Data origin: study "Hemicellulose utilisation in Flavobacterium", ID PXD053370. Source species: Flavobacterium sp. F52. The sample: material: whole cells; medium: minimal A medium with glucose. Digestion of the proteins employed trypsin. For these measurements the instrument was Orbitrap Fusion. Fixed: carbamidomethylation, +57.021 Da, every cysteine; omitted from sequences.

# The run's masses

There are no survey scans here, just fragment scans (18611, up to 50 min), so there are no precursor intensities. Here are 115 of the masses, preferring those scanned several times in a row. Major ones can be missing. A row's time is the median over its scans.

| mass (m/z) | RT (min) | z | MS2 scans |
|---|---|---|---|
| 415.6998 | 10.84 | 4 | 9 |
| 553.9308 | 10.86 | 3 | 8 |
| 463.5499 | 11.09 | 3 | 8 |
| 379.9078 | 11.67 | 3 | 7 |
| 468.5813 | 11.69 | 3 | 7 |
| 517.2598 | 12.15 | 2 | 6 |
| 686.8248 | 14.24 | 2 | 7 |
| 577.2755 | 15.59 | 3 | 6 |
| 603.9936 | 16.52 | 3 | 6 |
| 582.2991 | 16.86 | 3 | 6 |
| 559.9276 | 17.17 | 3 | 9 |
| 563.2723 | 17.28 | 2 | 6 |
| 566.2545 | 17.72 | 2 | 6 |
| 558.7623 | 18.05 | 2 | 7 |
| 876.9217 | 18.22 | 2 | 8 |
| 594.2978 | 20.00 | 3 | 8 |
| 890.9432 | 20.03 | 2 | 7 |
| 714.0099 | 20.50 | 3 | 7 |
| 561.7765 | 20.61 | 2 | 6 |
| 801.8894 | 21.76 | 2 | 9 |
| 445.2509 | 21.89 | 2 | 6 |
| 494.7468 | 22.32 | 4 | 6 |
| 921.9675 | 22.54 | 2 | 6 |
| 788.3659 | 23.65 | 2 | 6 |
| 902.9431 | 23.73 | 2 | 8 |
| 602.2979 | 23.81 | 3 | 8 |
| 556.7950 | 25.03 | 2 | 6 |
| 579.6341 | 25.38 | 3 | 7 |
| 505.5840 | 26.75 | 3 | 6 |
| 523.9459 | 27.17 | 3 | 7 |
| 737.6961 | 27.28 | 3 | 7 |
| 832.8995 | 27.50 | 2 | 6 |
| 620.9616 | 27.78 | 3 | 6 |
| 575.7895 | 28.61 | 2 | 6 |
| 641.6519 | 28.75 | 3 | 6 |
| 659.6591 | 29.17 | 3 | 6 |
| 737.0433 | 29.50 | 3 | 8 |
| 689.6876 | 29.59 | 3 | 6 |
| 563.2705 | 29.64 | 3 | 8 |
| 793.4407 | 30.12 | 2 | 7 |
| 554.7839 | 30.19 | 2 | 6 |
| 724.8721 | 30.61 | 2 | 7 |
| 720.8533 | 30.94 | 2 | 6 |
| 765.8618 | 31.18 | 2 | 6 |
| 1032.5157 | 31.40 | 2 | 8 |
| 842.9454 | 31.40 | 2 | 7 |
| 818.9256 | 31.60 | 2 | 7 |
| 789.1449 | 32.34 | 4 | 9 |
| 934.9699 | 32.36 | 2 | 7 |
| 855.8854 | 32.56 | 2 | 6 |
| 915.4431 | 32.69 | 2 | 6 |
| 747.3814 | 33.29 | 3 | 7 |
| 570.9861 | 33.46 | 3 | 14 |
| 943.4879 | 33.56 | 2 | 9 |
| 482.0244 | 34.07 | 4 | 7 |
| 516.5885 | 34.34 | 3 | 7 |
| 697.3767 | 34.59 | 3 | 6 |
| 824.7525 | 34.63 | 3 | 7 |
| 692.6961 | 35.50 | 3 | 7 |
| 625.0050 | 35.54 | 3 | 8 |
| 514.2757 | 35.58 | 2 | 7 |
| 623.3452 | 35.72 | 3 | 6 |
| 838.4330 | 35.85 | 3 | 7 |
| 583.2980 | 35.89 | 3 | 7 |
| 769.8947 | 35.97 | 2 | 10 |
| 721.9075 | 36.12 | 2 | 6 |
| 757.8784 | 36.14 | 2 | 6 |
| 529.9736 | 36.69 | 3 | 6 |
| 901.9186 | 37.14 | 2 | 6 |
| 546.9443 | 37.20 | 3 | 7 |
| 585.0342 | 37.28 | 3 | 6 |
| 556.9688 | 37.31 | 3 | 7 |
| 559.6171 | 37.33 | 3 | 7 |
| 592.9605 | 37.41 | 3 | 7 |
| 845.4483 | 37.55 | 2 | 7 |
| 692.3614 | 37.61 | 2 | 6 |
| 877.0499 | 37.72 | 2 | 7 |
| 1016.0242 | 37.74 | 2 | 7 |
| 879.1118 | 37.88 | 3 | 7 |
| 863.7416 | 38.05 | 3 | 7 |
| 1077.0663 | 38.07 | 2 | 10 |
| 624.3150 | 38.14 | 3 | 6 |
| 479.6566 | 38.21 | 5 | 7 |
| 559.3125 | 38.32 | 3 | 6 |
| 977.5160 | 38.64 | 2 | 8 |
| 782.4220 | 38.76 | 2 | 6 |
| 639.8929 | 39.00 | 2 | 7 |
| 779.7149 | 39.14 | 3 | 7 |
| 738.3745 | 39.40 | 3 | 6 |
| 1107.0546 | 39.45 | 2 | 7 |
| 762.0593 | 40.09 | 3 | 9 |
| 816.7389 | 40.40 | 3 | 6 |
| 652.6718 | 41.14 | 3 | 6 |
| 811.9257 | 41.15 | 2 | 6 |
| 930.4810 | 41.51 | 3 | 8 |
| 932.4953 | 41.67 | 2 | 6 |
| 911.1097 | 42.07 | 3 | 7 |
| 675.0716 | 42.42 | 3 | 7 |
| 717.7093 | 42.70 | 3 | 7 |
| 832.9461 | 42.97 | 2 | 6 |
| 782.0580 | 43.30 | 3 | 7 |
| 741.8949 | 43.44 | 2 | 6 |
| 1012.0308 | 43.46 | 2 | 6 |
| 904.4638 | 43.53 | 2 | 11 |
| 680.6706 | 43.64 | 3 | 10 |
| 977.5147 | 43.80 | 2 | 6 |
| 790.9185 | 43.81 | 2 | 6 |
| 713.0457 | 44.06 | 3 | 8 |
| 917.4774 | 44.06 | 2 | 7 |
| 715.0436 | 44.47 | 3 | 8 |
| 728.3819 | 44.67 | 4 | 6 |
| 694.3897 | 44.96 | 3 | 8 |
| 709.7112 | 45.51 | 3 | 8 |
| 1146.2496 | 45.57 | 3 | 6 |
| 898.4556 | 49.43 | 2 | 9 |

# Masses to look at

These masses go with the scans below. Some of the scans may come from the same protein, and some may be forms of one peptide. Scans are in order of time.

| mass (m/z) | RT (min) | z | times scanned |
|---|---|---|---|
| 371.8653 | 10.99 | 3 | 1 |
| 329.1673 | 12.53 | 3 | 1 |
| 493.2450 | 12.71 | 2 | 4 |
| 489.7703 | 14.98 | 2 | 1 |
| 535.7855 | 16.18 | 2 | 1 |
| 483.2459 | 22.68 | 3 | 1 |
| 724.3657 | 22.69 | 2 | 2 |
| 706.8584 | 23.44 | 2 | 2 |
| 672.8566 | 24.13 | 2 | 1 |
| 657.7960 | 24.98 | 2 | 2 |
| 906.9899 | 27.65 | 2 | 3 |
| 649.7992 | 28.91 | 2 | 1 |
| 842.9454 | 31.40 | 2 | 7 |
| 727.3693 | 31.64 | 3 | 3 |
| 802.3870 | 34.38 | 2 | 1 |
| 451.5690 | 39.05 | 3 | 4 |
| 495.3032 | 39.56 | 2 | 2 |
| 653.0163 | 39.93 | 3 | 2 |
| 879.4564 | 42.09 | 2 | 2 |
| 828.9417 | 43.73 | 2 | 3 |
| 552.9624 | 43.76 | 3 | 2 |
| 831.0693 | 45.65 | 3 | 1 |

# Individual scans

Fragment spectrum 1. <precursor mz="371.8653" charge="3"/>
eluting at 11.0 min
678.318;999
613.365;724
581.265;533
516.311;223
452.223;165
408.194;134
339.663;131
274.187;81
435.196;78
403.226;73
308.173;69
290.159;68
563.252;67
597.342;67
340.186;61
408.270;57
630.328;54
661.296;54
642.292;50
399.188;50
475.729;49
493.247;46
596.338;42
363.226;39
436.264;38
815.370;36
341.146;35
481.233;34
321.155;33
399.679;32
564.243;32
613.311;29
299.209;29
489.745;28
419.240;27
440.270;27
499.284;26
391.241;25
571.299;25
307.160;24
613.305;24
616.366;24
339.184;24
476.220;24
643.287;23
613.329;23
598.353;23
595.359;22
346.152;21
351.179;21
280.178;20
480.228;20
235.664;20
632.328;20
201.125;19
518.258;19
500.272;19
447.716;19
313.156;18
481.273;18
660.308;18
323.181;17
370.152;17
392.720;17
First choice: KGIHPENYR (99%)
Source protein: 50S ribosomal protein L31 (rpmE2, A0A1G5JGV3, Flavobacterium anhuiense)
Peak identities: b3 at 299.209; int(GIH) at 308.173; y2-NH3 at 321.155; y5++ at 339.663; int(PEN) at 341.146; y6-H2O++ at 399.188; y6-NH3++ at 399.679; y6++ at 408.194; a4 at 408.270; b4-NH3 at 419.240; y3-NH3 at 435.196; b4 at 436.264; y3 at 452.223; y8++ at 493.247; y4-H2O at 563.252; y4-NH3 at 564.243; y4 at 581.265; y5-H2O at 660.308; y5-NH3 at 661.296; y5 at 678.318; y6 at 815.370

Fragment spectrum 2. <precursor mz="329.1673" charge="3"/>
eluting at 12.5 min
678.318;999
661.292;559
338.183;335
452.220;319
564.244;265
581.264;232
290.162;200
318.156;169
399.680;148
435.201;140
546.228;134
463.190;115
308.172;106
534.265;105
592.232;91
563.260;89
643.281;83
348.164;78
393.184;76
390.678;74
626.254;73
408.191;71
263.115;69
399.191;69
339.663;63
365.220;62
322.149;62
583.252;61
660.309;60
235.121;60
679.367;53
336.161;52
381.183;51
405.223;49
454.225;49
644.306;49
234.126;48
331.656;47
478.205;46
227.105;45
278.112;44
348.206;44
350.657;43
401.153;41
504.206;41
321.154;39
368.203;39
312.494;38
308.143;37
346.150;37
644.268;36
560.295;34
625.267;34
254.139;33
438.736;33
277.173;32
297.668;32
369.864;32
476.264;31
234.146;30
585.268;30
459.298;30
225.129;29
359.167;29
Relative to scan 1, this peptide measures about 128.09 Da lighter. The peaks in common include that scan's y3, y4, y5, y5++ and y6++. Shifted by that mass: that scan's b4 to 308.172 (b3 here).
First choice: GIHPENYR (99%)
Source protein: 50S ribosomal protein L31 (rpmE2, A0A1G5JGV3, Flavobacterium anhuiense)
Peak identities: int(NY) at 278.112; b3-H2O at 290.162; b3 at 308.172; y2-NH3 at 321.154; y2 at 338.183; y5++ at 339.663; y6-H2O++ at 399.191; y6-NH3++ at 399.680; b4 at 405.223; y6++ at 408.191; y3-NH3 at 435.201; y3 at 452.220; int(HPEN) at 478.205; int(PENY) at 504.206; b5 at 534.265; y4-H2O at 563.260; y4-NH3 at 564.244; y4 at 581.264; y5-H2O at 660.309; y5-NH3 at 661.292; y5 at 678.318

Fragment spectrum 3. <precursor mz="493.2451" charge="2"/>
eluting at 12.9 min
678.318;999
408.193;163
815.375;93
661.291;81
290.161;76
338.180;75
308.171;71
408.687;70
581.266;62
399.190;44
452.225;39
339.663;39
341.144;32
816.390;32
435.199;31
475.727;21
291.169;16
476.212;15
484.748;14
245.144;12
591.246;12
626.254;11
The same neutral mass as scan 2, in a different charge state and at about the same time. Recurring here: that scan's b3, y2, y3, y4, y5, y5++ and y6++.
First choice: GIHPENYR (99%)
Source protein: 50S ribosomal protein L31 (rpmE2, A0A1G5JGV3, Flavobacterium anhuiense)
Peak identities: b3-H2O at 290.161; b3 at 308.171; y2 at 338.180; y5++ at 339.663; int(PEN) at 341.144; y6-H2O++ at 399.190; y6++ at 408.193; y3-NH3 at 435.199; y3 at 452.225; y4 at 581.266; y5-NH3 at 661.291; y5 at 678.318; y6 at 815.375

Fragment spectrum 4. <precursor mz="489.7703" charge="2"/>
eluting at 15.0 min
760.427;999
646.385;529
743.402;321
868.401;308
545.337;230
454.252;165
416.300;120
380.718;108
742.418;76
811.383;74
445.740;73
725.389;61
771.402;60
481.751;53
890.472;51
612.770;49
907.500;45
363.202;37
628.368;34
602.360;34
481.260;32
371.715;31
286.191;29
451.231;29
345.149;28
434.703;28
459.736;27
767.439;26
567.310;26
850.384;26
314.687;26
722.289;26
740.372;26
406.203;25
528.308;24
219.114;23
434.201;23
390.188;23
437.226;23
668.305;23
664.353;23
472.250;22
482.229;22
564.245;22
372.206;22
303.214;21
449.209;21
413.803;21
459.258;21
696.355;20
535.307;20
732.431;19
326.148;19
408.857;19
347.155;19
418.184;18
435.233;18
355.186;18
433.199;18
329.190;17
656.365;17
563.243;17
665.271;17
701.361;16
First choice: AFNTELKR (99%)
Source protein: Cell division protein FtsX (SAMN02927916_4284, A0ABY0M2X7, Flavobacterium anhuiense)
Peak identities: b2 at 219.114; y2-NH3 at 286.191; y2 at 303.214; y5-H2O++ at 314.687; y6-H2O++ at 371.715; y6-NH3++ at 372.206; y6++ at 380.718; y3 at 416.300; b4 at 434.201; y7-NH3++ at 445.740; y7++ at 454.252; precursor-NH3++ at 481.260; y4-NH3 at 528.308; y4 at 545.337; b5 at 563.243; y5-H2O at 628.368; y5 at 646.385; y6-H2O at 742.418; y6-NH3 at 743.402; y6 at 760.427; y7-NH3 at 890.472; y7 at 907.500

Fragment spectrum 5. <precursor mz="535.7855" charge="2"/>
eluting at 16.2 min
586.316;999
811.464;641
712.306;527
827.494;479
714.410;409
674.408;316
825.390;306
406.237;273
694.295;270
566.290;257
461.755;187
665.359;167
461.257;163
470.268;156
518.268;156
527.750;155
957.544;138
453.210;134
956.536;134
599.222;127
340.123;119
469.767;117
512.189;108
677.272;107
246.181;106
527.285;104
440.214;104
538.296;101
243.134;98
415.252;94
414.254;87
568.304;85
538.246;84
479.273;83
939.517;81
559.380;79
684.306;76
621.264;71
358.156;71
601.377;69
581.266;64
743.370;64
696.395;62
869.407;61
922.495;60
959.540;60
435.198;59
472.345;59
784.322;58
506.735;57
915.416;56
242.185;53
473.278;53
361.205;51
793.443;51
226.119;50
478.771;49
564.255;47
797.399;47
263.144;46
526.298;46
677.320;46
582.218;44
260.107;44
First choice: MQHDSLIVK (99%)
Source protein: 3,4-dihydroxy-2-butanone 4-phosphate synthase (ribB, A0ABY0LL99, Flavobacterium anhuiense)
Peak identities: y2 at 246.181; b2 at 260.107; int(HDS) at 340.123; y7++ at 406.237; int(HDSL) at 453.210; y8-H2O++ at 461.257; y8-NH3++ at 461.755; y8++ at 470.268; y4 at 472.345; b4 at 512.189; y5 at 559.380; b5 at 599.222; y6 at 674.408; b6-H2O at 694.295; b6 at 712.306; y7-H2O at 793.443; a7 at 797.399; y7 at 811.464; b7 at 825.390; y8-NH3 at 922.495; y8 at 939.517
Looks chimeric with: IEIKPQVDK, 2+, precursor 535.31. Ions: b2 at 243.134; y3 at 361.205; y5 at 586.316; y6 at 714.410; y7 at 827.494; y8 at 956.536

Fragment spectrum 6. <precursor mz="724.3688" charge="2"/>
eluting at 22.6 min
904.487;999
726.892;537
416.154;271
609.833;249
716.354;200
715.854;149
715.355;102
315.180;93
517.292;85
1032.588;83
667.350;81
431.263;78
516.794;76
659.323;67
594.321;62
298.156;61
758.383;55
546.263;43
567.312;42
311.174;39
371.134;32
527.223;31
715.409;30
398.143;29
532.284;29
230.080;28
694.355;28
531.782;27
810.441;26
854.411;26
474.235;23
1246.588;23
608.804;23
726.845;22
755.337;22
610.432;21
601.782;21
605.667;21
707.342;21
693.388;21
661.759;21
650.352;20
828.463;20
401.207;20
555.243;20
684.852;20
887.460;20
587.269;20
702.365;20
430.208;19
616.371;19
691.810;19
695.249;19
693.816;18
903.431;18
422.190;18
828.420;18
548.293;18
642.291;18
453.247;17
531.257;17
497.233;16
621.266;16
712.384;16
First choice: NDWKPNVYGQVK (99%)
Peak identities: b2 at 230.080; int(WK) at 315.180; b3-H2O at 398.143; b3 at 416.154; int(DWK) at 430.208; y4 at 431.263; int(PNVY) at 474.235; y9++ at 516.794; y9++ isotope at 517.292; b4-NH3 at 527.223; int(PNVYG) at 531.257; y5 at 594.321; b10++ at 601.782; y10++ at 609.833; y11++ at 667.350; y6 at 693.388; precursor-H2O++ at 715.355; precursor-NH3++ at 715.854; precursor-NH3++ isotope at 716.354; b6 at 755.337; b7 at 854.411; y8-NH3 at 887.460; y8 at 904.487; y9 at 1032.588

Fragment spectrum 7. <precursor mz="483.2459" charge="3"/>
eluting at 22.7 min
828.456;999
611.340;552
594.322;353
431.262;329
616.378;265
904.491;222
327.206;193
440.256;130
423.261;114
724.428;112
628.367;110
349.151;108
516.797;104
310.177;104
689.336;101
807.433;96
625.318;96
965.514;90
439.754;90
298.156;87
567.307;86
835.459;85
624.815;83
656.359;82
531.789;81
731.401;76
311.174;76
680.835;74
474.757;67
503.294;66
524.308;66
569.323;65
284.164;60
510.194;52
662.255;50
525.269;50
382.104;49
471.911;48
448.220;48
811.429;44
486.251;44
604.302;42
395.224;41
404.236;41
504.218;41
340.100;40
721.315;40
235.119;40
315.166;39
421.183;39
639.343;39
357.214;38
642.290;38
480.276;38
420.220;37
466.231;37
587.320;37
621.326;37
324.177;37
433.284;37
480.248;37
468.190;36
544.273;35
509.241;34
Same neutral mass as scan 6, in a different charge state and at about the same time. The peaks in common include scan 6's y4, y5, y8 and y9++.
First choice: NDWKPNVYGQVK (90%)
Peak identities: y3-NH3 at 357.214; y4 at 431.262; b8++ at 509.241; y9++ at 516.797; y5 at 594.322; y7 at 807.433; y8 at 904.491

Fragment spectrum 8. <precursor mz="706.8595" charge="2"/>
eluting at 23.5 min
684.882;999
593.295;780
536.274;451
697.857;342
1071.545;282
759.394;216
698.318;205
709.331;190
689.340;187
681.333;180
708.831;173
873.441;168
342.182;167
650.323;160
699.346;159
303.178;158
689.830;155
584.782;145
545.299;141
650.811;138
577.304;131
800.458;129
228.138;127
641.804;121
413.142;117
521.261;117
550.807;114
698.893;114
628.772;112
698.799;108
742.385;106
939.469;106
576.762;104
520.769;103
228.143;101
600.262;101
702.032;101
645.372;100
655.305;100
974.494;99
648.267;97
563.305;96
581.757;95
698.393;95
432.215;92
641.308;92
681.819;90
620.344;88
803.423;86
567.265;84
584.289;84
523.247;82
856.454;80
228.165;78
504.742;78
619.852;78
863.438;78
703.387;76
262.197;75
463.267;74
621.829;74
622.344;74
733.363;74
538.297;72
First choice: LNNPTNDVLEQR (99%)
Peak identities: b2 at 228.138; y2 at 303.178; b3 at 342.182; y3 at 432.215; b5-NH3 at 523.247; y9++ at 536.274; y4 at 545.299; y10-H2O++ at 584.289; y10-NH3++ at 584.782; y10++ at 593.295; y11-H2O++ at 641.308; y11-NH3++ at 641.804; y11++ at 650.323; precursor-H2O++ at 697.857; y6-NH3 at 742.385; y6 at 759.394; y7 at 873.441; y8 at 974.494; y9 at 1071.545

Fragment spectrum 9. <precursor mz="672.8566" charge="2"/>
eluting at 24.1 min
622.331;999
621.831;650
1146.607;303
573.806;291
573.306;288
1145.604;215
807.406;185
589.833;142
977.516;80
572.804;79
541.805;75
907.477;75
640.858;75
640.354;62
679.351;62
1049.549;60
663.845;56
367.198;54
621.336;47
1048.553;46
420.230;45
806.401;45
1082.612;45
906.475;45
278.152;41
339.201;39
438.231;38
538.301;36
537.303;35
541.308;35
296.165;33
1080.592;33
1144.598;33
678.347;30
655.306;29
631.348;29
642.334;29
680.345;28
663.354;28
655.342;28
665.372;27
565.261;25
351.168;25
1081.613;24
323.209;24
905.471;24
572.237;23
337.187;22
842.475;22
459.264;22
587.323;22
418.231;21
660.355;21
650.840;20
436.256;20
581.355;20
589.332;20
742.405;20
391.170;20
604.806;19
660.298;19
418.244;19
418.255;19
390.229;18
First choice: unidentified
Seems to contain ions of: TPPAAVQLM(ox)EAAK, 2+, precursor 671.85. Ions: b4 at 367.198; y4 at 418.231; b6 at 537.303; y5 at 565.261; y6 at 678.347; y8 at 905.471; y11 at 1144.598

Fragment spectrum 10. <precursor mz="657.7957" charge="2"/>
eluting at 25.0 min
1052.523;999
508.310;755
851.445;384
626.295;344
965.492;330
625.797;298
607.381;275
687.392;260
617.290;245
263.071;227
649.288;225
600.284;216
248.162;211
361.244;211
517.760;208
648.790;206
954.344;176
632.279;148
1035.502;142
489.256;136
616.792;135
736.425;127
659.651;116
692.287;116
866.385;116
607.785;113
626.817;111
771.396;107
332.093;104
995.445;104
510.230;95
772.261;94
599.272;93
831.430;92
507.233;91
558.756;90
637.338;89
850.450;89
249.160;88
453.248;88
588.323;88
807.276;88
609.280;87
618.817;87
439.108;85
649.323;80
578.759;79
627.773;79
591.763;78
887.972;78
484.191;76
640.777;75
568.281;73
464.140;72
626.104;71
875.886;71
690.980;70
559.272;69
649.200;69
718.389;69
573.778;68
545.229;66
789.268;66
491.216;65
First choice: DM(ox)SNDEVFITK (99%)
Source protein: 50S ribosomal protein L31 (rpmE2, A0A1G5JGV3, Flavobacterium anhuiense)
Peak identities: y2 at 248.162; b2 at 263.071; b3-H2O at 332.093; y3 at 361.244; b4 at 464.140; int(DEVF) at 491.216; y4 at 508.310; y9-H2O++ at 517.760; y10-CH4SO++ at 568.281; y10-NH3++ at 591.763; y10++ at 600.284; y5 at 607.381; precursor-CH4SO++ at 625.797; precursor-CH4SO++ isotope at 626.295; precursor-H2O++ at 648.790; precursor-NH3++ at 649.288; y6 at 736.425; b7-H2O at 789.268; b7 at 807.276; y7 at 851.445; b8 at 954.344; y8 at 965.492; y9-NH3 at 1035.502; y9 at 1052.523
Looks chimeric with: RFNAVVYKEENLYGDR, 3+, precursor 658.33. Ions: b4 at 489.256; y4 at 510.230; b5 at 588.323; b6 at 687.392; b7 at 850.450; y8 at 995.445

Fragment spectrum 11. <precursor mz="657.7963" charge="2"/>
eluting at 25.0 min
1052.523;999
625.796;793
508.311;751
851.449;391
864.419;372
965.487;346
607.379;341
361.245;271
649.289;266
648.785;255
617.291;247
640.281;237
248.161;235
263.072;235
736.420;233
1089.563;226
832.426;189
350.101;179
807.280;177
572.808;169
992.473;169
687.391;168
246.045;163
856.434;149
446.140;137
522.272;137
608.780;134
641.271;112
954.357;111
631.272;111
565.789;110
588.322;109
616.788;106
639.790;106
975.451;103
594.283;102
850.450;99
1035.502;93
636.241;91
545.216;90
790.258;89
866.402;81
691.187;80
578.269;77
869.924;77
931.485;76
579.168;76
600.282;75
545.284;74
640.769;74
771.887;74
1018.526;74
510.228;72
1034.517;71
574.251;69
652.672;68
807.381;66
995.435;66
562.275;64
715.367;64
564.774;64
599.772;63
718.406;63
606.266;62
The same precursor as scan 10 and at about the same time. The peaks in common include scan 10's y3, y4, y5, y6, y7, y8, y9 and y10++.
First choice: DM(ox)SNDEVFITK (99%)
Source protein: 50S ribosomal protein L31 (rpmE2, A0A1G5JGV3, Flavobacterium anhuiense)
Peak identities: y2 at 248.161; b2 at 263.072; b3 at 350.101; y3 at 361.245; y4 at 508.311; b5 at 579.168; y10++ at 600.282; y5 at 607.379; precursor-CH4SO++ at 625.796; precursor-H2O++ at 648.785; precursor-NH3++ at 649.289; b6-NH3 at 691.187; y6-H2O at 718.406; y6 at 736.420; b7-NH3 at 790.258; b7 at 807.280; y7 at 851.449; b8 at 954.357; y8 at 965.487; y9-H2O at 1034.517; y9-NH3 at 1035.502; y9 at 1052.523
Looks chimeric with: RFNAVVYKEENLYGDR, 3+, precursor 658.33. Ions: y4 at 510.228; b5 at 588.322; b6 at 687.391; b7 at 850.450; y7 at 866.402; y8 at 995.435

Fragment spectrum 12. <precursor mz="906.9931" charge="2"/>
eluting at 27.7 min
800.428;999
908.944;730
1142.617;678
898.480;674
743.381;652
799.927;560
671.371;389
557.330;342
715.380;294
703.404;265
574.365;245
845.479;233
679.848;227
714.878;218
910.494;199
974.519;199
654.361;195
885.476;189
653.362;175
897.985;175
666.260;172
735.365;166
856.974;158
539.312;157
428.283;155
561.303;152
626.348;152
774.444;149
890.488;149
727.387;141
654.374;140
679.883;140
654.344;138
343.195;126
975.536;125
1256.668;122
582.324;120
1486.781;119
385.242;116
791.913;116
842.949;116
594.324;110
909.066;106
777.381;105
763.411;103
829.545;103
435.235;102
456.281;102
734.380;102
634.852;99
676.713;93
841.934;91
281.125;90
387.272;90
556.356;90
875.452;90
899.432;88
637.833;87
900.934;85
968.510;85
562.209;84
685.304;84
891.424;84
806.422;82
First choice: TLIGATNPAEAAEGTIRK (99%)
Source protein: Nucleoside diphosphate kinase (ndk, A0A444W4P1, Flavobacterium anhuiense)
Peak identities: int(IGAT) at 343.195; b4 at 385.242; a5 at 428.283; b5 at 456.281; b6-H2O at 539.312; y5-H2O at 556.356; b6 at 557.330; y5 at 574.365; b7-H2O at 653.362; b7-NH3 at 654.344; b7 at 671.371; y6 at 703.404; y14++ at 714.878; y14++ isotope at 715.380; y15-H2O++ at 734.380; y15++ at 743.381; y7 at 774.444; y16++ at 799.927; y16++ isotope at 800.428; y8 at 845.479; precursor-H2O++ at 897.985; precursor-NH3++ at 898.480; b10 at 968.510; y9 at 974.519; y11 at 1142.617; y12 at 1256.668

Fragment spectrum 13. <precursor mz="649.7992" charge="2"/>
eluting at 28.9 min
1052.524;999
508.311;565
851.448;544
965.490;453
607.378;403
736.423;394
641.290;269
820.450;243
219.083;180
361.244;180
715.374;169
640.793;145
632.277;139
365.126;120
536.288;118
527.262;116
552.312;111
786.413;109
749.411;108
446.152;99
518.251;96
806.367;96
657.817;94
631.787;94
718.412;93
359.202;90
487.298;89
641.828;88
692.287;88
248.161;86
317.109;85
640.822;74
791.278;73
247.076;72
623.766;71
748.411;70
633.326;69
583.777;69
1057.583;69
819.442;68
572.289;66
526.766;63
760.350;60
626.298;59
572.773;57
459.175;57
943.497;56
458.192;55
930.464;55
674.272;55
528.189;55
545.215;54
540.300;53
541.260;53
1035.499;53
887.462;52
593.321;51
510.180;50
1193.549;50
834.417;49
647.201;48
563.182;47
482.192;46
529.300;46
Against scan 10, the neutral mass is about 15.99 Da lighter. Shared peaks include scan 10's y2, y3, y4, y5, y6, y7, y8 and y9. Moved by the same mass: scan 10's b2 to 247.076, b7 to 791.278.
First choice: DMSNDEVFITK (99%)
Source protein: 50S ribosomal protein L31 (rpmE2, A0A1G5JGV3, Flavobacterium anhuiense)
Peak identities: a2 at 219.083; b2 at 247.076; y2 at 248.161; int(SND) at 317.109; y3 at 361.244; int(SNDE) at 446.152; y4 at 508.311; y9-NH3++ at 518.251; y9++ at 526.766; b5 at 563.182; y10-NH3++ at 583.777; y5 at 607.378; precursor-H2O++ at 640.793; precursor-NH3++ at 641.290; y6-H2O at 718.412; y6 at 736.423; b7 at 791.278; y7-NH3 at 834.417; y7 at 851.448; y8 at 965.490; y9-NH3 at 1035.499; y9 at 1052.524
Looks chimeric with: GCFLANFKPSR, 2+, precursor 648.83. Ions: y3 at 359.202; b3 at 365.126; y4 at 487.298; y6 at 748.411; y7 at 819.442

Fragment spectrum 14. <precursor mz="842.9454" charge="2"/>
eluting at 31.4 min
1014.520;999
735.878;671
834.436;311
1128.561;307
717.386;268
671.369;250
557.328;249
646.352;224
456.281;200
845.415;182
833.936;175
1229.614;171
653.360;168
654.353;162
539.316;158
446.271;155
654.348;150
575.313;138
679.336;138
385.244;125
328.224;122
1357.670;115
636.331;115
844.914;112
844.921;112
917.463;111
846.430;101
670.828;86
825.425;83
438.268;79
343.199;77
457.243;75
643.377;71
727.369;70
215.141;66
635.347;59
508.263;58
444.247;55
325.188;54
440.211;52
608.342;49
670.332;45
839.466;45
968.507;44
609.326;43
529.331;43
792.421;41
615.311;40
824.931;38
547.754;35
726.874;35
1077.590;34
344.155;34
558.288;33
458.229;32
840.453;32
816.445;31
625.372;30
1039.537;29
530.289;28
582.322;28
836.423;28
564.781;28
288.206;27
Compared with scan 12, this peptide measures about 128.10 Da lighter. Recurring here: scan 12's b4, b5, b6, b7 and b10. Moved by the same mass: scan 12's y5 to 446.271 (y4 here), y6 to 575.313 (y5 here), y7 to 646.352 (y6 here), y8 to 717.386 (y7 here), y9 to 846.430 (y8 here).
First choice: TLIGATNPAEAAEGTIR (99%)
Source protein: Nucleoside diphosphate kinase (ndk, A0A444W4P1, Flavobacterium anhuiense)
Peak identities: b2 at 215.141; y2 at 288.206; b3 at 328.224; int(IGAT) at 343.199; int(GATN) at 344.155; b4 at 385.244; b5-H2O at 438.268; int(PAEAA) at 440.211; y4 at 446.271; b5 at 456.281; a6 at 529.331; b6-H2O at 539.316; b6 at 557.328; y5-NH3 at 558.288; y11++ at 564.781; y5 at 575.313; y12++ at 615.311; a7 at 643.377; y6 at 646.352; b7-H2O at 653.360; b7-NH3 at 654.348; y14-H2O++ at 670.332; y14-NH3++ at 670.828; b7 at 671.369; y14++ at 679.336; y7 at 717.386; y15-H2O++ at 726.874; y15-NH3++ at 727.369; y15++ at 735.878; y16++ at 792.421; precursor-H2O++ at 833.936; precursor-NH3++ at 834.436; b9 at 839.466; y8 at 846.430; y9 at 917.463; b10 at 968.507; y10 at 1014.520; b11 at 1039.537; y11 at 1128.561; y12 at 1229.614; y14 at 1357.670

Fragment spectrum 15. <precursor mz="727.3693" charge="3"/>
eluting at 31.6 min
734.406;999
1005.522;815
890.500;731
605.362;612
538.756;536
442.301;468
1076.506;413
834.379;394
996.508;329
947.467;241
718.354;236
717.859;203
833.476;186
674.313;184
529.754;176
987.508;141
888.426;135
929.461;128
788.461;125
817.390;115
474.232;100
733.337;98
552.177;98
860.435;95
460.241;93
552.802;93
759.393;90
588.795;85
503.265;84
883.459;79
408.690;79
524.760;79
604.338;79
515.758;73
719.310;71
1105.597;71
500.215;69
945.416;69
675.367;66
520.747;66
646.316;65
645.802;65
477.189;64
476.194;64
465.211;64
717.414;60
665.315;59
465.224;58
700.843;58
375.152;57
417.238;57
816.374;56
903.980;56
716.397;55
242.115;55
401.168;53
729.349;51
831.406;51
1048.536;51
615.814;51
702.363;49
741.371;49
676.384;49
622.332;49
First choice: STADTKETIEVDGVEYPVVK (99%)
Source protein: 50S ribosomal protein L31 (rpmE2, A0A1G5JGV3, Flavobacterium anhuiense)
Peak identities: b3-H2O at 242.115; b4 at 375.152; int(EVDG) at 401.168; b8-H2O++ at 408.690; y7++ at 417.238; y4 at 442.301; int(TKET) at 460.241; b9-H2O++ at 465.224; b9++ at 474.232; b5 at 476.194; y9++ at 503.265; b10-H2O++ at 529.754; b10++ at 538.756; y10++ at 552.802; y5 at 605.362; b12++ at 645.802; b13-H2O++ at 665.315; b13++ at 674.313; y6-H2O at 716.397; b7 at 733.337; y6 at 734.406; b8-H2O at 816.374; y7 at 833.476; b8 at 834.379; y8 at 890.500; b9-H2O at 929.461; b9 at 947.467; y9-H2O at 987.508; y18++ at 996.508; y9 at 1005.522; b10 at 1076.506

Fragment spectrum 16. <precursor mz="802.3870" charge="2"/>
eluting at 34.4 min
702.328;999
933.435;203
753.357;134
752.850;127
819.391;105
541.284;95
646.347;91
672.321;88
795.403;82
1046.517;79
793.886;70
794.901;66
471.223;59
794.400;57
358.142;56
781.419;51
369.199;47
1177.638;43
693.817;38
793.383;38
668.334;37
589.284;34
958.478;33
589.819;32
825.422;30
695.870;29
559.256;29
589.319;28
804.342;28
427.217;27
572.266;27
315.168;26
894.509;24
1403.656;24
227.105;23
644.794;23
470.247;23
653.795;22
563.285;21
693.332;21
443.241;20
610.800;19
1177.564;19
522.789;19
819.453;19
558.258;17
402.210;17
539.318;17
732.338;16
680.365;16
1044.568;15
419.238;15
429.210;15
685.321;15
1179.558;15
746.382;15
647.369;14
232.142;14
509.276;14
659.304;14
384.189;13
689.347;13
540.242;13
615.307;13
First choice: VTPEMINFMATHGR (99%)
Source protein: 3,4-dihydroxy-2-butanone 4-phosphate synthase (ribB, A0ABY0LL99, Flavobacterium anhuiense)
Peak identities: y2 at 232.142; int(PEM) at 358.142; y3 at 369.199; b4 at 427.217; y4 at 470.247; int(PEMI) at 471.223; b5-H2O at 540.242; y5 at 541.284; b5 at 558.258; y10++ at 589.284; y11-H2O++ at 644.794; y6 at 672.321; y12-H2O++ at 693.332; y12-NH3++ at 693.817; y12++ at 702.328; int(PEMINF) at 732.338; y13++ at 752.850; y13++ isotope at 753.357; precursor-H2O++ at 793.383; precursor-H2O++ isotope at 793.886; y7 at 819.391; y8 at 933.435; y9 at 1046.517; y10 at 1177.564; y12 at 1403.656

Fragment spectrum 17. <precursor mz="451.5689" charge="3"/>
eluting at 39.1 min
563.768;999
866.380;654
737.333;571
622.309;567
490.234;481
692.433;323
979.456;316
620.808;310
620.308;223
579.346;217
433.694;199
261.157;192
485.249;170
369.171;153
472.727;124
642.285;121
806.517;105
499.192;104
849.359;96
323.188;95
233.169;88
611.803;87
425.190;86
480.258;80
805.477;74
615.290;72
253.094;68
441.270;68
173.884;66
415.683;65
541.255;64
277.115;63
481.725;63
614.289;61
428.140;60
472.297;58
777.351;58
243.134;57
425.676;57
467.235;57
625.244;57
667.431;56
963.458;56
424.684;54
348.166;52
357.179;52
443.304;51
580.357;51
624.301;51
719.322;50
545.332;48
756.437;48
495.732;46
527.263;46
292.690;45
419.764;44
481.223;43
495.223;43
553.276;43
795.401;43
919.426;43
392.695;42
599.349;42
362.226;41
First choice: ILFLEDHYFR (99%)
Source protein: branched-chain-amino-acid transaminase (ilvE, A0AAC9D033, Flavobacterium anhuiense)
Peak identities: int(LE) at 243.134; int(DH) at 253.094; int(LF) at 261.157; y5++ at 369.171; y6-H2O++ at 424.684; y6++ at 433.694; y3-H2O at 467.235; y7-H2O++ at 481.223; y7-NH3++ at 481.725; y3 at 485.249; y7++ at 490.234; y8++ at 563.768; y9-NH3++ at 611.803; y9++ at 620.308; y9++ isotope at 620.808; y4 at 622.309; y5-H2O at 719.322; y5 at 737.333; y6-NH3 at 849.359; y6 at 866.380; y7 at 979.456

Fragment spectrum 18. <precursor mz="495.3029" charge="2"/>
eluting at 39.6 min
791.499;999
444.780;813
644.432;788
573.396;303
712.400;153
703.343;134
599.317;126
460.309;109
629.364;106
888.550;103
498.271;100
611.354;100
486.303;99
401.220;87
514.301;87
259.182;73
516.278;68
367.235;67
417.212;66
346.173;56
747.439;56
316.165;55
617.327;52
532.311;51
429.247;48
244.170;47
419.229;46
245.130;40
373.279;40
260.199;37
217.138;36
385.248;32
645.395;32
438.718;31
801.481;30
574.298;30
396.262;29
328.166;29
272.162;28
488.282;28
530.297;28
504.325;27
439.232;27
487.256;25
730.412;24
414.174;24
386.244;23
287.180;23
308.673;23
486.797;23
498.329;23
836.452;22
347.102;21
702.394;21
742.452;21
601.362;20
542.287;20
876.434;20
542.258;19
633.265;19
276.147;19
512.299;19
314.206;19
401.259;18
First choice: TPFALSIIK (99%)
Source protein: Murein DD-endopeptidase MepM (mepM_3, A0AAC9D047, Flavobacterium anhuiense)
Peak identities: y2 at 260.199; int(ALS) at 272.162; y6-NH3++ at 314.206; int(PFA) at 316.165; b3-H2O at 328.166; b3 at 346.173; y3 at 373.279; b4 at 417.212; int(FALS) at 419.229; int(PFAL) at 429.247; y8++ at 444.780; y4 at 460.309; precursor-H2O++ at 486.303; precursor-NH3++ at 486.797; int(PFALS) at 516.278; b5 at 530.297; y5 at 573.396; b6-H2O at 599.317; b6 at 617.327; int(PFALSI) at 629.364; y6 at 644.432; b7-H2O at 712.400; b7 at 730.412; y7 at 791.499; y8 at 888.550

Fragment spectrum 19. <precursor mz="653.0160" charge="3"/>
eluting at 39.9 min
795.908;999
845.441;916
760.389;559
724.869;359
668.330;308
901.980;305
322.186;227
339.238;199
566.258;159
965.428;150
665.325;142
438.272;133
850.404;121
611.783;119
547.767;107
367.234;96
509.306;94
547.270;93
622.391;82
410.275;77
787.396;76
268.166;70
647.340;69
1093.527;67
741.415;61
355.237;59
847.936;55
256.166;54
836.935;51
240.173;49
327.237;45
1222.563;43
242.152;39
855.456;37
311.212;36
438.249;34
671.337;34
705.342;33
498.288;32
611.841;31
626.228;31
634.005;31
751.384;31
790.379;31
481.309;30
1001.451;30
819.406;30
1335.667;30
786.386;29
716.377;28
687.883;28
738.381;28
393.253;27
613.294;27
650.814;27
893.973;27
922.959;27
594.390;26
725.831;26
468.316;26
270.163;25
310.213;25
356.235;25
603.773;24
First choice: GPIVAAILEKDNAVEDFR (99%)
Source protein: a variant or close relative of Nucleoside diphosphate kinase (ndk, A0A444W4P1, Flavobacterium anhuiense)
Peak identities: a3 at 240.173; int(AAI) at 256.166; b3 at 268.166; int(PIV) at 310.213; y2 at 322.186; a4 at 339.238; b4 at 367.234; a5 at 410.275; b5 at 438.272; a6 at 481.309; b6 at 509.306; y9++ at 547.270; y9++ isotope at 547.767; y4 at 566.258; y10++ at 611.783; b7 at 622.391; y17+++ at 634.005; precursor-NH3+++ at 647.340; y5 at 665.325; y11++ at 668.330; b14-NH3++ at 687.883; y12++ at 724.869; y13-H2O++ at 751.384; y13++ at 760.389; y14-NH3++ at 787.396; y14++ at 795.908; y15-NH3++ at 836.935; y15++ at 845.441; y7 at 850.404; y16++ at 901.980; y8 at 965.428; y9 at 1093.527; y10 at 1222.563; y11 at 1335.667

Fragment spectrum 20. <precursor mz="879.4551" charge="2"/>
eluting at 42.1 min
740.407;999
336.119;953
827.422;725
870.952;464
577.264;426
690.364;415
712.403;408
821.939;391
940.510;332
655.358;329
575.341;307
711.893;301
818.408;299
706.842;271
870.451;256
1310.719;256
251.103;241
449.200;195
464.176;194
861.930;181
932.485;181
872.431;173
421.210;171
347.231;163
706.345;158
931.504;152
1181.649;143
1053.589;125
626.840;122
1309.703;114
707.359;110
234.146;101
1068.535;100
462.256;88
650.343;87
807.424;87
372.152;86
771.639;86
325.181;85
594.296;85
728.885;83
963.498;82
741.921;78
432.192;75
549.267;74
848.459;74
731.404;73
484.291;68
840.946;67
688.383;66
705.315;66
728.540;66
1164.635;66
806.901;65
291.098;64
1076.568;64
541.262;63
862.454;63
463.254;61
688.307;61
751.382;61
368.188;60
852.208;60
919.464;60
First choice: DYGIGAQILHDIDISK (50%) / DYGIGAQILHDLDISK (50%)
Source protein: 3,4-dihydroxy-2-butanone 4-phosphate synthase (ribB, A0ABY0LL99, Flavobacterium anhuiense)
Peak identities under the best match: y2 at 234.146; a2 at 251.103; b3 at 336.119; y3 at 347.231; a4 at 421.210; b4 at 449.200; y4 at 462.256; a6 at 549.267; y5 at 575.341; b6 at 577.264; y11++ at 626.840; y12++ at 655.358; b7-NH3 at 688.307; y6 at 690.364; b7 at 705.315; b13++ at 706.345; y13++ at 711.893; y14-H2O++ at 731.404; y14++ at 740.407; b8 at 818.408; y15++ at 821.939; y7 at 827.422; precursor-H2O++ at 870.451; precursor-NH3++ at 870.952; b9 at 931.504; y8 at 940.510; y9 at 1053.589; b10 at 1068.535; y10-NH3 at 1164.635; y10 at 1181.649; y12 at 1309.703

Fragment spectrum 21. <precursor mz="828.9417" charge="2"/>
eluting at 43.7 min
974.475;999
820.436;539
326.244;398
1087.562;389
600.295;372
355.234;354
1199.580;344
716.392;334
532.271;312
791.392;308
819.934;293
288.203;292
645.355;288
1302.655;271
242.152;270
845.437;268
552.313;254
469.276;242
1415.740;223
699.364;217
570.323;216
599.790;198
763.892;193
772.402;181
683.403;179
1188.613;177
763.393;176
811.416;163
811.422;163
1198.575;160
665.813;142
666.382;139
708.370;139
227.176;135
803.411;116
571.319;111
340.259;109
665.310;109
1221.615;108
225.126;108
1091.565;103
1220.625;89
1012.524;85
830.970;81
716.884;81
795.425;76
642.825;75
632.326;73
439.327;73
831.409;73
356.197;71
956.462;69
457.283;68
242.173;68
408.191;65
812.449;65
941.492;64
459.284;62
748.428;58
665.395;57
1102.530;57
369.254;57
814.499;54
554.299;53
First choice: IQLNTIEEAIEDIR (99%)
Source protein: 3,4-dihydroxy-2-butanone 4-phosphate synthase (ribB, A0ABY0LL99, Flavobacterium anhuiense)
Peak identities: b2-NH3 at 225.126; b2 at 242.152; y2 at 288.203; b3 at 355.234; b4 at 469.276; y4 at 532.271; b5-H2O at 552.313; b5 at 570.323; y11-H2O++ at 642.825; y5 at 645.355; b6-H2O at 665.395; b6-NH3 at 666.382; b6 at 683.403; y6-NH3 at 699.364; y12++ at 708.370; y6 at 716.392; y13-H2O++ at 763.393; y13-NH3++ at 763.892; y13++ at 772.402; b7-NH3 at 795.425; b7 at 812.449; precursor-H2O++ at 819.934; precursor-NH3++ at 820.436; y7 at 845.437; b8 at 941.492; y8-H2O at 956.462; y8 at 974.475; b9 at 1012.524; y9 at 1087.562; y10 at 1188.613; y11 at 1302.655; y12 at 1415.740

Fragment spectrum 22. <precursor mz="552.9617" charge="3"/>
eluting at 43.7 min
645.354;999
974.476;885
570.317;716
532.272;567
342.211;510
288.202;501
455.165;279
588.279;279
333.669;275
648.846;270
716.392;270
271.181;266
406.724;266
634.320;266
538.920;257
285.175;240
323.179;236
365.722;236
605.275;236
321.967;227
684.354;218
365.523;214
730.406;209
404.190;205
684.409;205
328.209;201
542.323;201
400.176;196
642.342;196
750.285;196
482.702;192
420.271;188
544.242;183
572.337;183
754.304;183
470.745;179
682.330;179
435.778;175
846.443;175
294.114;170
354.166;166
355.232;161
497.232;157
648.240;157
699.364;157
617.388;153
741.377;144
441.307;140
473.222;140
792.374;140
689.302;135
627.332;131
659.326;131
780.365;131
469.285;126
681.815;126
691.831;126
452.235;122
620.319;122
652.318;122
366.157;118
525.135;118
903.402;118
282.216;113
Same neutral mass as scan 21, at another charge and at about the same time. The peaks in common include that scan's b3, b5, y2, y4, y5, y6 and y8.
First choice: IQLNTIEEAIEDIR (99%)
Source protein: 3,4-dihydroxy-2-butanone 4-phosphate synthase (ribB, A0ABY0LL99, Flavobacterium anhuiense)
Peak identities: y2 at 288.202; y5++ at 323.179; b3 at 355.232; int(TIEE) at 473.222; y4 at 532.272; b5 at 570.317; y5 at 645.354; y6-NH3 at 699.364; y6 at 716.392; y8 at 974.476

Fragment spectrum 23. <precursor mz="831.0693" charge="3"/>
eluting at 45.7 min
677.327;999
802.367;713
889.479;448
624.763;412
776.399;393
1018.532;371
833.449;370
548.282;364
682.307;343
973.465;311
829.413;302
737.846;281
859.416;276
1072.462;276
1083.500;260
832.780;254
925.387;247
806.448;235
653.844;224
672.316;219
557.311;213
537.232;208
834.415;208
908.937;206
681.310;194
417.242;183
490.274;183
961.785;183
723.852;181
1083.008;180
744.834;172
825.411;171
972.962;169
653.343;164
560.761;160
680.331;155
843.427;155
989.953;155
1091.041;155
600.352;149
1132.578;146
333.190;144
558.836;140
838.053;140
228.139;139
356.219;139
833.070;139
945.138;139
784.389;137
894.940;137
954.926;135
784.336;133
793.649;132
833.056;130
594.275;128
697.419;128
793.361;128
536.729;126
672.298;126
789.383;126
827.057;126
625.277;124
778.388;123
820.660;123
First choice: unassigned

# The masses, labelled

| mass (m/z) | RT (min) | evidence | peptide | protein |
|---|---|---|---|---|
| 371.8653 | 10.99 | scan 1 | KGIHPENYR | rpmE2 |
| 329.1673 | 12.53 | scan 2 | GIHPENYR | rpmE2 |
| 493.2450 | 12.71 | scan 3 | GIHPENYR | rpmE2 |
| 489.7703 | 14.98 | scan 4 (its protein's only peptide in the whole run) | AFNTELKR | Cell division protein FtsX (A0ABY0M2X7) (rests on one peptide) |
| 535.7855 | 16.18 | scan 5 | MQHDSLIVK | ribB |
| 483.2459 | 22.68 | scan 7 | NDWKPNVYGQVK | - |
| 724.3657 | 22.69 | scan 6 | NDWKPNVYGQVK | - |
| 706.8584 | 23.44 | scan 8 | LNNPTNDVLEQR | - |
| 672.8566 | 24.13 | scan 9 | unlabelled | - |
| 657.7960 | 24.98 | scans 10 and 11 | DM(ox)SNDEVFITK | rpmE2 |
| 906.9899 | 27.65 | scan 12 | TLIGATNPAEAAEGTIRK | ndk |
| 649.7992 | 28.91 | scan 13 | DMSNDEVFITK | rpmE2 |
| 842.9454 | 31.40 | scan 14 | TLIGATNPAEAAEGTIR | ndk |
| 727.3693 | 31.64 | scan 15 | STADTKETIEVDGVEYPVVK | rpmE2 |
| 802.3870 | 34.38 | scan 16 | VTPEMINFMATHGR | ribB |
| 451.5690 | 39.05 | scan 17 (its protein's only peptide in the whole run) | ILFLEDHYFR | ilvE (rests on one peptide) |
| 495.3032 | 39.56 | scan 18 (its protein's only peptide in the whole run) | TPFALSIIK | Murein DD-endopeptidase MepM (A0AAC9D047) (rests on one peptide) |
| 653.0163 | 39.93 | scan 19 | GPIVAAILEKDNAVEDFR | a variant or close relative of ndk |
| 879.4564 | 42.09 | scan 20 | DYGIGAQILHDIDISK (I or L uncertain) | ribB |
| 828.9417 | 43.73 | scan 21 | IQLNTIEEAIEDIR | ribB |
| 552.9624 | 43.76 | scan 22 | IQLNTIEEAIEDIR | ribB |
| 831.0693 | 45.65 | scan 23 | unlabelled | - |

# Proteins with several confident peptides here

- Scans 1, 2, 3, 10, 11, 13 and 15: 4 peptides of 50S ribosomal protein L31 (rpmE2, A0A1G5JGV3, Flavobacterium anhuiense). These scans cover residues 3-11 and 17-47 of its 84 residues.
- Scans 5, 16, 20, 21 and 22: 4 peptides of 3,4-dihydroxy-2-butanone 4-phosphate synthase (ribB, A0ABY0LL99, Flavobacterium anhuiense). These scans cover residues 6-19, 45-58, 206-214 and 334-349 of its 377 residues.
- Scans 12, 14 and 19: 3 peptides of Nucleoside diphosphate kinase (ndk, A0A444W4P1, Flavobacterium anhuiense) or of its close relatives.